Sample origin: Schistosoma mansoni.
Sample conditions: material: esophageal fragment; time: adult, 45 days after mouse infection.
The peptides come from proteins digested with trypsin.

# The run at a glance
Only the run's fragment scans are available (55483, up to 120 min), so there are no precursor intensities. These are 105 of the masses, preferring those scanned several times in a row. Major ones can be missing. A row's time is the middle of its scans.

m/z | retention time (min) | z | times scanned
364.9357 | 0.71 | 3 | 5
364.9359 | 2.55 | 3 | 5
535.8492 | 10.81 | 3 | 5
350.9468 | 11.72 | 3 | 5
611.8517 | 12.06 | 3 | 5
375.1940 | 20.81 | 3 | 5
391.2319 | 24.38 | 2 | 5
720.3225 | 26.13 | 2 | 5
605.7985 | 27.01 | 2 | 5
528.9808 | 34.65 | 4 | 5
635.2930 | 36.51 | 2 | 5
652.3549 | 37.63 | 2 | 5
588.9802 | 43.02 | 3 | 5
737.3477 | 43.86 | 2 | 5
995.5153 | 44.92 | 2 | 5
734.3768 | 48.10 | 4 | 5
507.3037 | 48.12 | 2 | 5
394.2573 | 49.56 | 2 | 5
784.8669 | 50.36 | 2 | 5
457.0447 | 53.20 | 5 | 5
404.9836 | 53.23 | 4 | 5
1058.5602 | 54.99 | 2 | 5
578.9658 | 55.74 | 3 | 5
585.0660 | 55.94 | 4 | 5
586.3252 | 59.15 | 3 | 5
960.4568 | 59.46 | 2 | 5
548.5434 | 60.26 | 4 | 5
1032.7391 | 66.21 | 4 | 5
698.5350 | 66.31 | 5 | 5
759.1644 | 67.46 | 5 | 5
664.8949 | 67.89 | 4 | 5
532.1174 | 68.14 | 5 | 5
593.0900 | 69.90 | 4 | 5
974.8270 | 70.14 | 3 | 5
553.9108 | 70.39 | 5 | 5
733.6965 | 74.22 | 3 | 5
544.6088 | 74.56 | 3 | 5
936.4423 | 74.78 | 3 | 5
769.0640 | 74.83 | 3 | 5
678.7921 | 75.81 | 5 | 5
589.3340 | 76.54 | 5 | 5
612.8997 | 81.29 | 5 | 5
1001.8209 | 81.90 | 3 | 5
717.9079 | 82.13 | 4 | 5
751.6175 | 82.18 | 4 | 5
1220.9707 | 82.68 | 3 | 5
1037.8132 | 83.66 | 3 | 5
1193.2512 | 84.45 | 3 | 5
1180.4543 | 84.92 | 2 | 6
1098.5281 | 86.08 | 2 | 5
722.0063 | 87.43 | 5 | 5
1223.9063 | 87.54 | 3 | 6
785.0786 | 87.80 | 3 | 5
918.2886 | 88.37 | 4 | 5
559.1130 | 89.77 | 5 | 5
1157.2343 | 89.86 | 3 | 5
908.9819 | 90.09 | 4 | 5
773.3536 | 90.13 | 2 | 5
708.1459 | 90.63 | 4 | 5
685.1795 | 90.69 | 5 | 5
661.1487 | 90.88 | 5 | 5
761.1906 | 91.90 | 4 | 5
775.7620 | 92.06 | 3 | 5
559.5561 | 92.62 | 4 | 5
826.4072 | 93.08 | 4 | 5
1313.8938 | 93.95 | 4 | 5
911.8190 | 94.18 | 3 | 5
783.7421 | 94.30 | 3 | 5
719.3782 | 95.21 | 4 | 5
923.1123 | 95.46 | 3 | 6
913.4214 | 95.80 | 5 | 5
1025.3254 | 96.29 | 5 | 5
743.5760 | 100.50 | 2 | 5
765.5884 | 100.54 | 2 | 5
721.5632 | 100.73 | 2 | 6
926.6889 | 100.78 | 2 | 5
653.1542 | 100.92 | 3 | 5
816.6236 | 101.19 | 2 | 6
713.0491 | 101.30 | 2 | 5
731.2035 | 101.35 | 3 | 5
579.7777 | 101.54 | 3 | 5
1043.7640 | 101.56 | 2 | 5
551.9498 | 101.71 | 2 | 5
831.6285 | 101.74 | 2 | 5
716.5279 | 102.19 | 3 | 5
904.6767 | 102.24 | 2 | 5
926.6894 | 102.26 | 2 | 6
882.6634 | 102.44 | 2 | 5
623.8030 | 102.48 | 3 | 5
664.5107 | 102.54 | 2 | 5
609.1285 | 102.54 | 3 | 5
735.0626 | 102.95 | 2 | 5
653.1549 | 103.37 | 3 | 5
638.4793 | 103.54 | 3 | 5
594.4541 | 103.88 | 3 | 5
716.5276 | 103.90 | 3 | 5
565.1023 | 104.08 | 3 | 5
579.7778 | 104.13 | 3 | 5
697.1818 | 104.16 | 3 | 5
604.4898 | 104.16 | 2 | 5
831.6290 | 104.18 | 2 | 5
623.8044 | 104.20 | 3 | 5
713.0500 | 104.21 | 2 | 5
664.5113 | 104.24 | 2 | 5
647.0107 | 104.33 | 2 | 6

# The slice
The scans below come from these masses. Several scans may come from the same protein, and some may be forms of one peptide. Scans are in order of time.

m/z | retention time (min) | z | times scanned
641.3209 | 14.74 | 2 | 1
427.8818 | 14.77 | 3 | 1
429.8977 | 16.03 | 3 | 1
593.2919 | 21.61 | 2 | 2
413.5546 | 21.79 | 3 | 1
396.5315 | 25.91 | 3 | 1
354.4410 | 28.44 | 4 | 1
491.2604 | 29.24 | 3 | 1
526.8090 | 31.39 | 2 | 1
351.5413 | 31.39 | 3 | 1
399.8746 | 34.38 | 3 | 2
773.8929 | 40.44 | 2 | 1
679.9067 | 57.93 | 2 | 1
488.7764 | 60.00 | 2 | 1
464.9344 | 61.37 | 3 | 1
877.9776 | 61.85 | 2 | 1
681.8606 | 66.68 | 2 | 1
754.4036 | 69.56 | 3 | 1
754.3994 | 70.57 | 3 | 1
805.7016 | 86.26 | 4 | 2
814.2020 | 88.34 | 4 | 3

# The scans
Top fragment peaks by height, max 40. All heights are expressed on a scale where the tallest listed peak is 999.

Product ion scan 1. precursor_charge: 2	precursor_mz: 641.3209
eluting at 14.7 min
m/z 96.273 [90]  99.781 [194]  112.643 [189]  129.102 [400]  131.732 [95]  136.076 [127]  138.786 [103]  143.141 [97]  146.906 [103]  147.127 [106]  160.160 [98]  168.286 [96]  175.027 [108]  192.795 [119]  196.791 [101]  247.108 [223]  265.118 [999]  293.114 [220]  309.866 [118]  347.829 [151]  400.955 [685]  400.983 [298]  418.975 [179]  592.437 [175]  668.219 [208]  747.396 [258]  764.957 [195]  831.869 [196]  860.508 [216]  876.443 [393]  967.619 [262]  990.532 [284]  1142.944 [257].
Marked peaks:
ion	m/z
y6	747.40
y7	876.44
b2	293.11
y1-H2O	129.10
a2	265.12
immonium Y	136.08
Leading candidate: EYIEDNKKDK - good
Source protein: a variant or close relative of Antigen 10-3 (P13492)

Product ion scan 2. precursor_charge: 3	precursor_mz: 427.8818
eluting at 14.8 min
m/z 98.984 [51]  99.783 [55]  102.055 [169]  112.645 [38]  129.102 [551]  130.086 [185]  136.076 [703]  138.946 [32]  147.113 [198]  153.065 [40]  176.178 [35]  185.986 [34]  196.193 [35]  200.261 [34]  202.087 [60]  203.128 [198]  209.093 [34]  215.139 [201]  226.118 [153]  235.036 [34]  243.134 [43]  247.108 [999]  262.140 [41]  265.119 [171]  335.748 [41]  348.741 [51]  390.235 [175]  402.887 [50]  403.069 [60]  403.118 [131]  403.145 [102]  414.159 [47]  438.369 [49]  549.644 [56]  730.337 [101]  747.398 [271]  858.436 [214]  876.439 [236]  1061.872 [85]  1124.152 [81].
Marked peaks:
ion	m/z
y1	147.11
y2	262.14
y3	390.24
y6	747.40
y7	876.44
y1-H2O	129.10
y1-NH3	130.09
y7-H2O	858.44
a1	102.06
a2	265.12
internal IE-CO	215.14
internal IE	243.13
immonium Y	136.08
Leading candidate: EYIEDNKKDK - firm
Source protein: a variant or close relative of Antigen 10-3 (P13492)

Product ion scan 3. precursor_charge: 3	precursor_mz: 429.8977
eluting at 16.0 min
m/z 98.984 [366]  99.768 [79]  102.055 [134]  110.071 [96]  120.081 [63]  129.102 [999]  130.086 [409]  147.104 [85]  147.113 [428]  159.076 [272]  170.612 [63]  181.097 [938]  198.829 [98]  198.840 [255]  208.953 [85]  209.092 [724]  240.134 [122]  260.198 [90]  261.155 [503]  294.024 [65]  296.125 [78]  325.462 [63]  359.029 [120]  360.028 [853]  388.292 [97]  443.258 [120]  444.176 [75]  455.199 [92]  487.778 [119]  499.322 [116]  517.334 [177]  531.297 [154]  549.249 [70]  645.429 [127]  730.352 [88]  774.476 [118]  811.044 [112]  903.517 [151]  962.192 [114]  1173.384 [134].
Marked peaks:
ion	m/z
y1	147.11
y2	260.20
y3	388.29
y4	517.33
y5	645.43
y6	774.48
y7	903.52
y8^2	487.78
y9^2	531.30
y1-H2O	129.10
y1-NH3	130.09
y4-H2O	499.32
y7-H2O^2	443.26
b2-H2O	209.09
b3-H2O	296.13
a1	102.06
Leading candidate: EPSAEEKEKLK - firm
Source protein: Cysteine protease inhibitor (Cys, Q7YW72)

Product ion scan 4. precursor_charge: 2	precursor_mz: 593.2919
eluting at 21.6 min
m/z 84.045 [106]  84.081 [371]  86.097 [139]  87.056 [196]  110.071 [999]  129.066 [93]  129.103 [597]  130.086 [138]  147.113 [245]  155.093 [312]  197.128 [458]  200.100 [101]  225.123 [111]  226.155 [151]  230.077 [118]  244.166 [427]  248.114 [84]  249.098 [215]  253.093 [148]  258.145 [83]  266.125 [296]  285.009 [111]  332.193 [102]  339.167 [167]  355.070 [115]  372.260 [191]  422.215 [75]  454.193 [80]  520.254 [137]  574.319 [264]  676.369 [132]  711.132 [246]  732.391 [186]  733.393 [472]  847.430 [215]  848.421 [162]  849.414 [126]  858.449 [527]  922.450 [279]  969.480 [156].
Marked peaks:
ion	m/z
y1	147.11
y2	244.17
y3	372.26
y5	574.32
y7	732.39
b2	225.12
b3	339.17
b4	454.19
y1-H2O	129.10
y1-NH3	130.09
y2-H2O	226.16
a1	84.05
a2	197.13
immonium K-NH3	84.08
immonium L/I	86.10
immonium N	87.06
Leading candidate: [-17.0265]-QINDGTSDKPK - firm
Source protein: Antigen 10-3 (P13492)

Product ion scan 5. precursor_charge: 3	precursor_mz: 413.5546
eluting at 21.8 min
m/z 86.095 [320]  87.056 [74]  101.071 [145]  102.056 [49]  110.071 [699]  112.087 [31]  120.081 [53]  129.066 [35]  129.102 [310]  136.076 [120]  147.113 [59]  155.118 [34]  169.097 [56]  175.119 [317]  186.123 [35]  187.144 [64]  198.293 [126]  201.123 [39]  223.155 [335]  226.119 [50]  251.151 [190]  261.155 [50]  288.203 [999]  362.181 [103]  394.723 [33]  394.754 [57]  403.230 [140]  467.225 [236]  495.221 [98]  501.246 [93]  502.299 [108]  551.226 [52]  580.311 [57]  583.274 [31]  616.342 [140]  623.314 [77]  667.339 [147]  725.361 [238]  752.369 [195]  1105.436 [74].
Marked peaks:
ion	m/z
y1	175.12
y2	288.20
y3	403.23
y4	502.30
y5	616.34
b2	251.15
b4	495.22
b5	623.31
b3-H2O	362.18
b8-H2O^2	467.23
a2	223.16
immonium L/I	86.10
immonium N	87.06
immonium E	102.06
immonium H	110.07
immonium R-NH3	112.09
Leading candidate: HIEDKNVDIR - firm
Source protein: a variant or close relative of Antigen 10-3 (P13492)

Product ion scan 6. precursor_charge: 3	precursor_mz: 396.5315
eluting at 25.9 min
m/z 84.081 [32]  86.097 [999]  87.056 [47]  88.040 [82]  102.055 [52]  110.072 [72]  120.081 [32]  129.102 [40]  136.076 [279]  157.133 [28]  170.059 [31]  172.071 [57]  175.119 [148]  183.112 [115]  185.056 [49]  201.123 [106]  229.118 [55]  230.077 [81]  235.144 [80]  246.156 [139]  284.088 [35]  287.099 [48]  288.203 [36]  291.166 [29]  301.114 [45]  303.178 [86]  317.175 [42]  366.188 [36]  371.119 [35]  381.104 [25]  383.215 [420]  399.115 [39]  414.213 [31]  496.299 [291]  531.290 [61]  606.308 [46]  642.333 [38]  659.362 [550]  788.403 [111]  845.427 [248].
Marked peaks:
ion	m/z
y1	175.12
y2	246.16
y3	383.22
y4	496.30
y5	659.36
y6	788.40
y7	845.43
b2	229.12
y3-NH3	366.19
y5-NH3	642.33
y7-H2O^2	414.21
a2	201.12
internal NG	172.07
internal DN	230.08
internal DNG	287.10
internal NGE	301.11
immonium L/I	86.10
immonium N	87.06
immonium D	88.04
immonium E	102.06
immonium H	110.07
immonium Y	136.08
Leading candidate: LDNGEYIHAR - firm
Source protein: Cysteine protease inhibitor (Cys, Q7YW72)

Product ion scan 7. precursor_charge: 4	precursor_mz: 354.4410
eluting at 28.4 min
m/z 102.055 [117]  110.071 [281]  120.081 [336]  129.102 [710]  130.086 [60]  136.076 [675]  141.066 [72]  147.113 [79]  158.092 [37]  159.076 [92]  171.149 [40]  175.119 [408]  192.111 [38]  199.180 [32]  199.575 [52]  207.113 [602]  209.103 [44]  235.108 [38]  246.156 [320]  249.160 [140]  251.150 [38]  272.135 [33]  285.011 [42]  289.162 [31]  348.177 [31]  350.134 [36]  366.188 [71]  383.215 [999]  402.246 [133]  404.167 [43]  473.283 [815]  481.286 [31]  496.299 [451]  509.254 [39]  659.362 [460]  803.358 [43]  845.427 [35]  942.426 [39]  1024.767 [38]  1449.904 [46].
Compared with scan 6, the neutral mass is about 227.16 Da heavier. The peaks in common include that scan's y1, y2, y3, y4, y5 and y7.
Marked peaks:
ion	m/z
y1	175.12
y2	246.16
y3	383.22
y3^2	192.11
y4	496.30
y5	659.36
y7	845.43
y1-NH3	158.09
y3-NH3	366.19
internal HA	209.10
internal IH	251.15
internal GEY	350.13
immonium E	102.06
immonium H	110.07
immonium Y	136.08
Leading candidate: VKLDNGEYIHAR - firm
Source protein: Cysteine protease inhibitor (Cys, Q7YW72)

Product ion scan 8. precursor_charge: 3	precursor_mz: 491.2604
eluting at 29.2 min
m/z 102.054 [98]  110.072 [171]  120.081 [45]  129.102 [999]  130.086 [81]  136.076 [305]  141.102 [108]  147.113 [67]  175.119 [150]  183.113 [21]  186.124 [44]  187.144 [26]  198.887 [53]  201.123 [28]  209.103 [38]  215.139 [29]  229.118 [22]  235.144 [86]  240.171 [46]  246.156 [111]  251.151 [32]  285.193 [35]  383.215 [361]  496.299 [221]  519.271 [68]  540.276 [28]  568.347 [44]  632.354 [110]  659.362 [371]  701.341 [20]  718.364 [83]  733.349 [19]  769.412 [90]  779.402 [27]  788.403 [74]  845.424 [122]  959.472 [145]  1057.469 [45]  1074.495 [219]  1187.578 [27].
Compared with scan 7, the neutral mass is about 57.02 Da heavier. Recurring here: scan 7's y1, y2, y3, y4, y5 and y7.
Marked peaks:
ion	m/z
y1	175.12
y2	246.16
y3	383.22
y4	496.30
y5	659.36
y6	788.40
y7	845.42
y8	959.47
y9	1074.50
y10	1187.58
b2	285.19
y9-NH3	1057.47
a1	129.10
internal LD-CO	201.12
internal HA	209.10
internal LD	229.12
internal IH	251.15
immonium E	102.05
immonium H	110.07
immonium Y	136.08
Leading candidate: [+57.0215]-VKLDNGEYIHAR - fair
Source protein: Cysteine protease inhibitor (Cys, Q7YW72), if the peptide is right

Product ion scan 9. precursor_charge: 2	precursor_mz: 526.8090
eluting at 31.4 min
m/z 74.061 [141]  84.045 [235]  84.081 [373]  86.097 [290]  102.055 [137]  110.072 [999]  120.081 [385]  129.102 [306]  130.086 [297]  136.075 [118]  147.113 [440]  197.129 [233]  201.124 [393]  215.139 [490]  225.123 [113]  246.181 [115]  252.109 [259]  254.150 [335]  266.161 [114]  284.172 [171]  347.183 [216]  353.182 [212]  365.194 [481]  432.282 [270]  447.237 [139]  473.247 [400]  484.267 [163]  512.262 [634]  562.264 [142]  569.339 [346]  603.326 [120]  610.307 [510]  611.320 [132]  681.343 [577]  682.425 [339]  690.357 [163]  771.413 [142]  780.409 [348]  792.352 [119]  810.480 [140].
Marked peaks:
ion	m/z
y1	147.11
y2	246.18
y4	432.28
y5	569.34
y6	682.43
y7	810.48
y1-H2O	129.10
y1-NH3	130.09
b2-H2O	225.12
b3-H2O	353.18
b5-H2O	603.33
b6-H2O	690.36
a1	102.06
a2	215.14
immonium E-H2O	84.05
immonium K-NH3	84.08
immonium L/I	86.10
immonium H	110.07
Leading candidate: ELQLHSVVK - firm
Source protein: Cysteine protease inhibitor (Cys, Q7YW72)

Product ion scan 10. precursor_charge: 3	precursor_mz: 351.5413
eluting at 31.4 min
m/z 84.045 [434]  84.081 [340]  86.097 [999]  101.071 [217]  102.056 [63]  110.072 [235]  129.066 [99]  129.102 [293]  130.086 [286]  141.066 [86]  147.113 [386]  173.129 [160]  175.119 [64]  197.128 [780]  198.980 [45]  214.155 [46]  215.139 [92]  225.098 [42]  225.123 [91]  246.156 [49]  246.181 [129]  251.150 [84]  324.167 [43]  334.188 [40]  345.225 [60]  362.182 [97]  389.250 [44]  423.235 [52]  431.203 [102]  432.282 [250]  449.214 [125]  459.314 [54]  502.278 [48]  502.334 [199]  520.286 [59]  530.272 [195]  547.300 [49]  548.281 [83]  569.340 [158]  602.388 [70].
The same neutral mass as scan 9, in a different charge state and at about the same time. The peaks in common include scan 9's y1, y2, y4 and y5.
Marked peaks:
ion	m/z
y1	147.11
y2	246.18
y3^2	173.13
y4	432.28
y5	569.34
y1-H2O	129.10
y1-NH3	130.09
b2-H2O	225.12
a1	102.06
a2	215.14
internal HS	225.10
internal LH	251.15
internal HSV	324.17
internal HSVV	423.24
immonium E-H2O	84.05
immonium K-NH3	84.08
immonium L/I	86.10
immonium Q	101.07
immonium H	110.07
Leading candidate: ELQLHSVVK - firm
Source protein: Cysteine protease inhibitor (Cys, Q7YW72)

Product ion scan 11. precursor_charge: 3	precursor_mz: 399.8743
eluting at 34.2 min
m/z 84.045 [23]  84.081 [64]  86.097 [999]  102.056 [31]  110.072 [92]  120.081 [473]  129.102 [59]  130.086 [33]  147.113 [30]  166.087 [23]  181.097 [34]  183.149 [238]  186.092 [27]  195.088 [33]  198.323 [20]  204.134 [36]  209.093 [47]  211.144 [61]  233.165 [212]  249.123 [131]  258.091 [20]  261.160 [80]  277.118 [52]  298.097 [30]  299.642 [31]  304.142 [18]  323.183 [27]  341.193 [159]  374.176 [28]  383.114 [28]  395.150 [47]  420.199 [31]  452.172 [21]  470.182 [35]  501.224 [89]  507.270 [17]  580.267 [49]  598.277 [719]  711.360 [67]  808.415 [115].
Marked peaks:
ion	m/z
y1	147.11
y2	204.13
y3	341.19
y4	501.22
y5	598.28
y5^2	299.64
y6	711.36
y7	808.42
b2	261.16
y1-H2O	129.10
y1-NH3	130.09
y3-H2O	323.18
a2	233.17
internal PL-CO	183.15
internal HG	195.09
internal PL	211.14
internal FE-CO	249.12
internal PC[+57.0215]	258.09
internal FE	277.12
internal C[+57.0215]H	298.10
internal PC[+57.0215]H	395.15
internal PC[+57.0215]HG	452.17
immonium E-H2O	84.05
immonium K-NH3	84.08
immonium L/I	86.10
immonium E	102.06
immonium H	110.07
immonium F	120.08
Leading candidate: IFEPLPC[+57.0215]HGK - firm
Source protein: Cysteine protease inhibitor (Cys, Q7YW72)

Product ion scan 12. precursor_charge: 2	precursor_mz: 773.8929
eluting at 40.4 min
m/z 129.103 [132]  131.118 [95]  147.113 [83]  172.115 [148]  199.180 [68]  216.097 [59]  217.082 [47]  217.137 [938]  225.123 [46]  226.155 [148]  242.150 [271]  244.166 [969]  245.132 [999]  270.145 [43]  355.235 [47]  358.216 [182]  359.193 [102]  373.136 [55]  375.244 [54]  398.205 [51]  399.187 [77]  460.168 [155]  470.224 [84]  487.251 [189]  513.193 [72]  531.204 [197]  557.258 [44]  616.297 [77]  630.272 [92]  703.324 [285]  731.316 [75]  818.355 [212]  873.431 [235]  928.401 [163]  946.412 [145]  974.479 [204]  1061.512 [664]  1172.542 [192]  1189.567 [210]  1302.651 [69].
Marked peaks:
ion	m/z
y1	147.11
y2	244.17
y3	359.19
y5	487.25
y6	616.30
y7	703.32
y9	873.43
y10	974.48
y11	1061.51
y12	1189.57
y13	1302.65
b2	245.13
b3	358.22
y1-H2O	129.10
y2-H2O	226.16
y5-NH3	470.22
y12-NH3	1172.54
a2	217.14
internal QS	216.10
internal SE	217.08
internal IQ	242.15
internal LIQ	355.24
internal EGAD	373.14
Leading candidate: MLIQSTVASEGADPK - fair

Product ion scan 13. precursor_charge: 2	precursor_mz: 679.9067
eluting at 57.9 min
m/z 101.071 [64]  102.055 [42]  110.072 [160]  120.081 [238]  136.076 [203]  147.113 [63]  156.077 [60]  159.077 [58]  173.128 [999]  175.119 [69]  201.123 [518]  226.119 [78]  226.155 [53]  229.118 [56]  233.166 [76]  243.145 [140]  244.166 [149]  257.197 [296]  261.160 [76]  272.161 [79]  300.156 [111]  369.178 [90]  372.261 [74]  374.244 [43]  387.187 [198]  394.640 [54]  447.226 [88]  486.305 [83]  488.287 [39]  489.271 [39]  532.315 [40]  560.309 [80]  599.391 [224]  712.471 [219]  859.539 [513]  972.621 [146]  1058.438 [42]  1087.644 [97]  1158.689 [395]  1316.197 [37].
Marked peaks:
ion	m/z
y1	147.11
y2	244.17
y3	372.26
y4	486.31
y5	599.39
y6	712.47
y7	859.54
y8	972.62
y9	1087.64
y10	1158.69
b2	201.12
b3	272.16
b4	387.19
y2-H2O	226.16
b4-H2O	369.18
a2	173.13
internal DI	229.12
internal IF-CO	233.17
internal NK	243.15
internal IF	261.16
internal IAD	300.16
internal IFL	374.24
internal ADIF	447.23
internal FLIN	488.29
internal DIFL	489.27
immonium F	120.08
Leading candidate: SIADIFLINKPK - firm
Source protein: Antigen 10-3 (P13492)

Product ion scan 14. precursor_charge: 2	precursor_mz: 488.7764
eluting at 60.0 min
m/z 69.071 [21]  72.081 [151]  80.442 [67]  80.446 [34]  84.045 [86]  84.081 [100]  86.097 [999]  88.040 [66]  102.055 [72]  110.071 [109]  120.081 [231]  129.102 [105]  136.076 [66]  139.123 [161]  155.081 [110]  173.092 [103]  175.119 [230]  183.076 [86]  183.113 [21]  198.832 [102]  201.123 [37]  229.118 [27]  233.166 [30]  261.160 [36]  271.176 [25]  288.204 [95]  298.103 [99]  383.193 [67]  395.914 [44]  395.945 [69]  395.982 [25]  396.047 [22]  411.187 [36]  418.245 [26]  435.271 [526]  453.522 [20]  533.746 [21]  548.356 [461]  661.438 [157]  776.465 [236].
Marked peaks:
ion	m/z
y1	175.12
y2	288.20
y3	435.27
y4	548.36
y5	661.44
y6	776.47
y2-NH3	271.18
y3-NH3	418.25
b2-H2O	183.08
b3-H2O	298.10
b4-H2O	411.19
a1	102.06
a2	173.09
internal DL-CO	201.12
internal DL	229.12
internal LF-CO	233.17
internal LF	261.16
immonium E-H2O	84.05
immonium L/I	86.10
immonium D	88.04
immonium F	120.08
Leading candidate: EADLLFLR - firm
Source protein: Uncharacterized protein (A0A5K4ELI8)

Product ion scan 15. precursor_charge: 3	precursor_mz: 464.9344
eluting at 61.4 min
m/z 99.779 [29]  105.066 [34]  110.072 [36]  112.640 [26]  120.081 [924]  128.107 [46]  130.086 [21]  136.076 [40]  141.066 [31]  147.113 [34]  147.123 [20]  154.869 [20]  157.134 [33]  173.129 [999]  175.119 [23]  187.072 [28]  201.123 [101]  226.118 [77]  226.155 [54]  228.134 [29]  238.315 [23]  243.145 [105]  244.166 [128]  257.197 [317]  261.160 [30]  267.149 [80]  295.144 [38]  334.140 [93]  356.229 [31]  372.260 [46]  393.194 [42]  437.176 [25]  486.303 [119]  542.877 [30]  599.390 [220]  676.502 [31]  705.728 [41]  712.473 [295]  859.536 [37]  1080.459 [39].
Marked peaks:
ion	m/z
y1	147.11
y2	244.17
y3	372.26
y4	486.30
y5	599.39
y6	712.47
y7	859.54
b2	201.12
y1-NH3	130.09
y2-H2O	226.16
a2	173.13
internal AD	187.07
internal IN	228.13
internal NK	243.15
internal FL	261.16
internal FF-CO	267.15
internal FF	295.14
internal ADF	334.14
internal INK	356.23
immonium F	120.08
Leading candidate: SIADFFLINKPK - firm
Source protein: a variant or close relative of Antigen 10-3 (P13492)

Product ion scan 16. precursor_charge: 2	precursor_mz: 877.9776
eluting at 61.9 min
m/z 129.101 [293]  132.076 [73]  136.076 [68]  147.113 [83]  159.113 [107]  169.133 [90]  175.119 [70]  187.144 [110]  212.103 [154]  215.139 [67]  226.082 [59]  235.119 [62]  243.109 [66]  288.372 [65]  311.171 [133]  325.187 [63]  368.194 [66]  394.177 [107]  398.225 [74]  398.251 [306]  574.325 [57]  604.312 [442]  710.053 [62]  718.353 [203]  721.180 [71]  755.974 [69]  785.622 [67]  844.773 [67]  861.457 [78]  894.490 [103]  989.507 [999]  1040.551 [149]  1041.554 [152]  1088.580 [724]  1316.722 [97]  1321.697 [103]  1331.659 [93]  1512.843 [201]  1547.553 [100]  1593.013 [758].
Marked peaks:
ion	m/z
y1	147.11
y3	394.18
y5	604.31
y6	718.35
y9	989.51
y10	1088.58
y1-H2O	129.10
a2	159.11
internal PNV	311.17
internal LNP	325.19
internal GPNV	368.19
Leading candidate: SVLGPNVVGTLNPLC[+57.0215]SK - good
Source protein: 26S proteasome non-ATPase regulatory subunit 5 (A0A3Q0KKZ0)

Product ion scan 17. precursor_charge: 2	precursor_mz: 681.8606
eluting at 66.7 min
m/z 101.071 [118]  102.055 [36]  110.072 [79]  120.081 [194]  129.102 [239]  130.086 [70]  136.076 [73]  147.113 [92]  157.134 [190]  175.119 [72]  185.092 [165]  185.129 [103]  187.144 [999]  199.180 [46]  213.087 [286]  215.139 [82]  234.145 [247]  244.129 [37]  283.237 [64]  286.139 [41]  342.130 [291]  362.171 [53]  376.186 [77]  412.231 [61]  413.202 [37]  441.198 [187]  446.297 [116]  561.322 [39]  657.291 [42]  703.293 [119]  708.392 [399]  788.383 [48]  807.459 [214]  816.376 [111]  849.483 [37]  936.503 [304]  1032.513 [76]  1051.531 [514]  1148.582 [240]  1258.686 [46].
Marked peaks:
ion	m/z
y1	147.11
y2	234.15
y4	446.30
y5	561.32
y6	708.39
y7	807.46
y8	936.50
y9	1051.53
y10	1148.58
b2	215.14
y1-H2O	129.10
y1-NH3	130.09
a2	187.14
internal PD-CO	185.09
internal PD	213.09
internal PDE	342.13
internal VFD	362.17
internal EVF	376.19
internal PDEV	441.20
internal PDEVFD	703.29
immonium E	102.06
immonium F	120.08
Leading candidate: TIPDEVFDLVSK - firm
Source protein: 26S proteasome non-ATPase regulatory subunit 5 (A0A3Q0KKZ0)

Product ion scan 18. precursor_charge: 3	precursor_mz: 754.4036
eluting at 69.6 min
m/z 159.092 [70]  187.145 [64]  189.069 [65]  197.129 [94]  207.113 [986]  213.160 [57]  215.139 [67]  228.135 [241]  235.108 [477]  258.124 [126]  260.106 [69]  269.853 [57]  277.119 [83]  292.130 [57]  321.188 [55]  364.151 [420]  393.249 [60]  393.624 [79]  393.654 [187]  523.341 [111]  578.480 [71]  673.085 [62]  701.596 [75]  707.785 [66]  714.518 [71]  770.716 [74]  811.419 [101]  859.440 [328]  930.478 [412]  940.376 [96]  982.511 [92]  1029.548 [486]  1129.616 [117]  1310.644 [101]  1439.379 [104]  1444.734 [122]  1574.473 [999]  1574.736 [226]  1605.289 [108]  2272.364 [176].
Marked peaks:
ion	m/z
y3	393.25
y3^2	197.13
y7	859.44
y8	930.48
y9	1029.55
b2	235.11
b3	364.15
a2	207.11
internal IT-CO	187.15
internal IV	213.16
internal IT	215.14
internal VQ	228.14
internal FE	277.12
Leading candidate: SFEIVQITSQVVAGTNH[+57.0215]FVK - speculative
Source protein: Cysteine protease inhibitor (Cys, Q7YW72), if the peptide is right

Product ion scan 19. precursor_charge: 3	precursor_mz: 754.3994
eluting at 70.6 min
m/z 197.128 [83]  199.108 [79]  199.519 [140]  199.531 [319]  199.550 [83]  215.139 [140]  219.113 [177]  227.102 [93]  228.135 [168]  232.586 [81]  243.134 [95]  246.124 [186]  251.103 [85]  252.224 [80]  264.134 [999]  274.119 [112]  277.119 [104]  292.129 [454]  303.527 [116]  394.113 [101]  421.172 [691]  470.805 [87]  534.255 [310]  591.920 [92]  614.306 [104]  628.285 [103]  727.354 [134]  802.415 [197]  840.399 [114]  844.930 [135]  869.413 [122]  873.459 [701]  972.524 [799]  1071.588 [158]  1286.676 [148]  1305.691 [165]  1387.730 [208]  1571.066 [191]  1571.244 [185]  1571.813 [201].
Marked peaks:
ion	m/z
y3^2	197.13
y7	802.42
y8	873.46
y9	972.52
y10	1071.59
y12	1286.68
y13	1387.73
b2	292.13
b3	421.17
b4	534.26
b2-H2O	274.12
a2	264.13
internal IT	215.14
internal VQ	228.14
internal EI	243.13
internal FE	277.12
Leading candidate: [+57.0215]-SFEIVQITSQVVAGTNHFVK - fair
Source protein: Cysteine protease inhibitor (Cys, Q7YW72), if the peptide is right

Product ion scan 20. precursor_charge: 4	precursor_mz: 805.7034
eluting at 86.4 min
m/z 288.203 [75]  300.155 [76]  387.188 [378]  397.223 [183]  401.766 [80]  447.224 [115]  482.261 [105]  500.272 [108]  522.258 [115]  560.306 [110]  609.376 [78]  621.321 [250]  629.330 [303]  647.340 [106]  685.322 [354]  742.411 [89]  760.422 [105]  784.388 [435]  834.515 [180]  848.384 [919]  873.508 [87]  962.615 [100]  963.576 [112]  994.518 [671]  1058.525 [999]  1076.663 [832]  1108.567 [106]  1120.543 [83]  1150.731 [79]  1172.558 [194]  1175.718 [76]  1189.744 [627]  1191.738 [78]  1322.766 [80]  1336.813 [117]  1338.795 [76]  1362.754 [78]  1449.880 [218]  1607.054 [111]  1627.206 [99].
Marked peaks:
ion	m/z
y4	522.26
y5	685.32
y6	848.38
y8	1058.53
y9	1172.56
b4	387.19
b5	500.27
b6	647.34
b7	760.42
b8	873.51
y5-CH4SO	621.32
y6-CH4SO	784.39
y8-CH4SO	994.52
y9-CH4SO	1108.57
b5-H2O	482.26
b6-H2O	629.33
b7-H2O	742.41
internal IAD	300.16
internal PLW	397.22
internal ADIF	447.22
internal PLWIV	609.38
Leading candidate: SIADIFLINKPKVPLWIVNPLYYM[+15.9949]VEK - good
Source protein: Antigen 10-3 (P13492)

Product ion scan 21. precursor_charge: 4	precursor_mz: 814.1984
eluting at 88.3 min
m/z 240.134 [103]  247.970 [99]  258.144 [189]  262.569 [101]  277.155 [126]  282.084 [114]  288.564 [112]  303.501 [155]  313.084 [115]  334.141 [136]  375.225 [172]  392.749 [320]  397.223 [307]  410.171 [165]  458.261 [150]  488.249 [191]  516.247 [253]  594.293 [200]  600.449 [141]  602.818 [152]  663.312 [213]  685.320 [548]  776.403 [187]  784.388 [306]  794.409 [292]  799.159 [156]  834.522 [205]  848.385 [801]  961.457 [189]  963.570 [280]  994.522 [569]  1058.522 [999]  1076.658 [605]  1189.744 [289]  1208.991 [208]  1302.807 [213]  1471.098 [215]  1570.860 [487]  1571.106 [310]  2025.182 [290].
Marked peaks:
ion	m/z
y3	375.23
y5	685.32
y6	848.39
y7	961.46
y8	1058.52
b7	794.41
y2-H2O	258.14
y4-CH4SO	458.26
y6-CH4SO	784.39
y8-CH4SO	994.52
b5-H2O	516.25
b6-H2O	663.31
b7-H2O	776.40
internal ADF	334.14
internal PLW	397.22
internal DFF	410.17
internal NPLY	488.25
Leading candidate: SIADFFLINKPKVPLWIVNPLYYM[+15.9949]VEK - tentative
Source protein: a variant or close relative of Antigen 10-3 (P13492), if the peptide is right

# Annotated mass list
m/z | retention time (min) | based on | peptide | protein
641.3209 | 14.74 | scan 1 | EYIEDNKKDK | a variant or close relative of Antigen 10-3 (P13492)
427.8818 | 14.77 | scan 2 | EYIEDNKKDK | a variant or close relative of Antigen 10-3 (P13492)
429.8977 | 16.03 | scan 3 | EPSAEEKEKLK | Cys
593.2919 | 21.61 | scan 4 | [-17.0265]-QINDGTSDKPK | Antigen 10-3 (P13492)
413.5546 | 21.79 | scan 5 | HIEDKNVDIR | a variant or close relative of Antigen 10-3 (P13492)
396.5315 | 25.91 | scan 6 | LDNGEYIHAR | Cys
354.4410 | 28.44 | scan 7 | VKLDNGEYIHAR | Cys
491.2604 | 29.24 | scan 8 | [+57.0215]-VKLDNGEYIHAR (uncertain) | Cys, if the peptide is right
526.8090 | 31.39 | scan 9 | ELQLHSVVK | Cys
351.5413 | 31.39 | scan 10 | ELQLHSVVK | Cys
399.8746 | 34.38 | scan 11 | IFEPLPC[+57.0215]HGK | Cys
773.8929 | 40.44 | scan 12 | MLIQSTVASEGADPK (uncertain) | -
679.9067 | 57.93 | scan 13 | SIADIFLINKPK | Antigen 10-3 (P13492)
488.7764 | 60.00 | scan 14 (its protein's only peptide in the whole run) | EADLLFLR | Uncharacterized protein (A0A5K4ELI8) (rests on one peptide)
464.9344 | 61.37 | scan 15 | SIADFFLINKPK | a variant or close relative of Antigen 10-3 (P13492)
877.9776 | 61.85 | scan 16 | SVLGPNVVGTLNPLC[+57.0215]SK | 26S proteasome non-ATPase regulatory subunit 5 (A0A3Q0KKZ0)
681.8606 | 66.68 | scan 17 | TIPDEVFDLVSK | 26S proteasome non-ATPase regulatory subunit 5 (A0A3Q0KKZ0)
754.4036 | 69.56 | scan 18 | SFEIVQITSQVVAGTNH[+57.0215]FVK (only a guess) | Cys, if the peptide is right
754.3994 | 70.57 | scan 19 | [+57.0215]-SFEIVQITSQVVAGTNHFVK (uncertain) | Cys, if the peptide is right
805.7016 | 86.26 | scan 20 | SIADIFLINKPKVPLWIVNPLYYM[+15.9949]VEK | Antigen 10-3 (P13492)
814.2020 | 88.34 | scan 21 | SIADFFLINKPKVPLWIVNPLYYM[+15.9949]VEK (uncertain) | a variant or close relative of Antigen 10-3 (P13492), if the peptide is right

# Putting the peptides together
- Scans 1, 2, 4, 5, 13, 15 and 20: 6 peptides of Antigen 10-3 (P13492) or of its close relatives. Scan 21 may belong here too.
- Scans 3, 6, 7, 9, 10 and 11: 5 peptides of Cysteine protease inhibitor (Cys, Q7YW72). These scans cover residues 13-23 and 60-90 of its 101 residues. Scans 8, 18 and 19 may belong here too.
- Scans 16 and 17: 2 peptides of 26S proteasome non-ATPase regulatory subunit 5 (A0A3Q0KKZ0). These scans cover residues 2-13 and 163-179 of its 544 residues.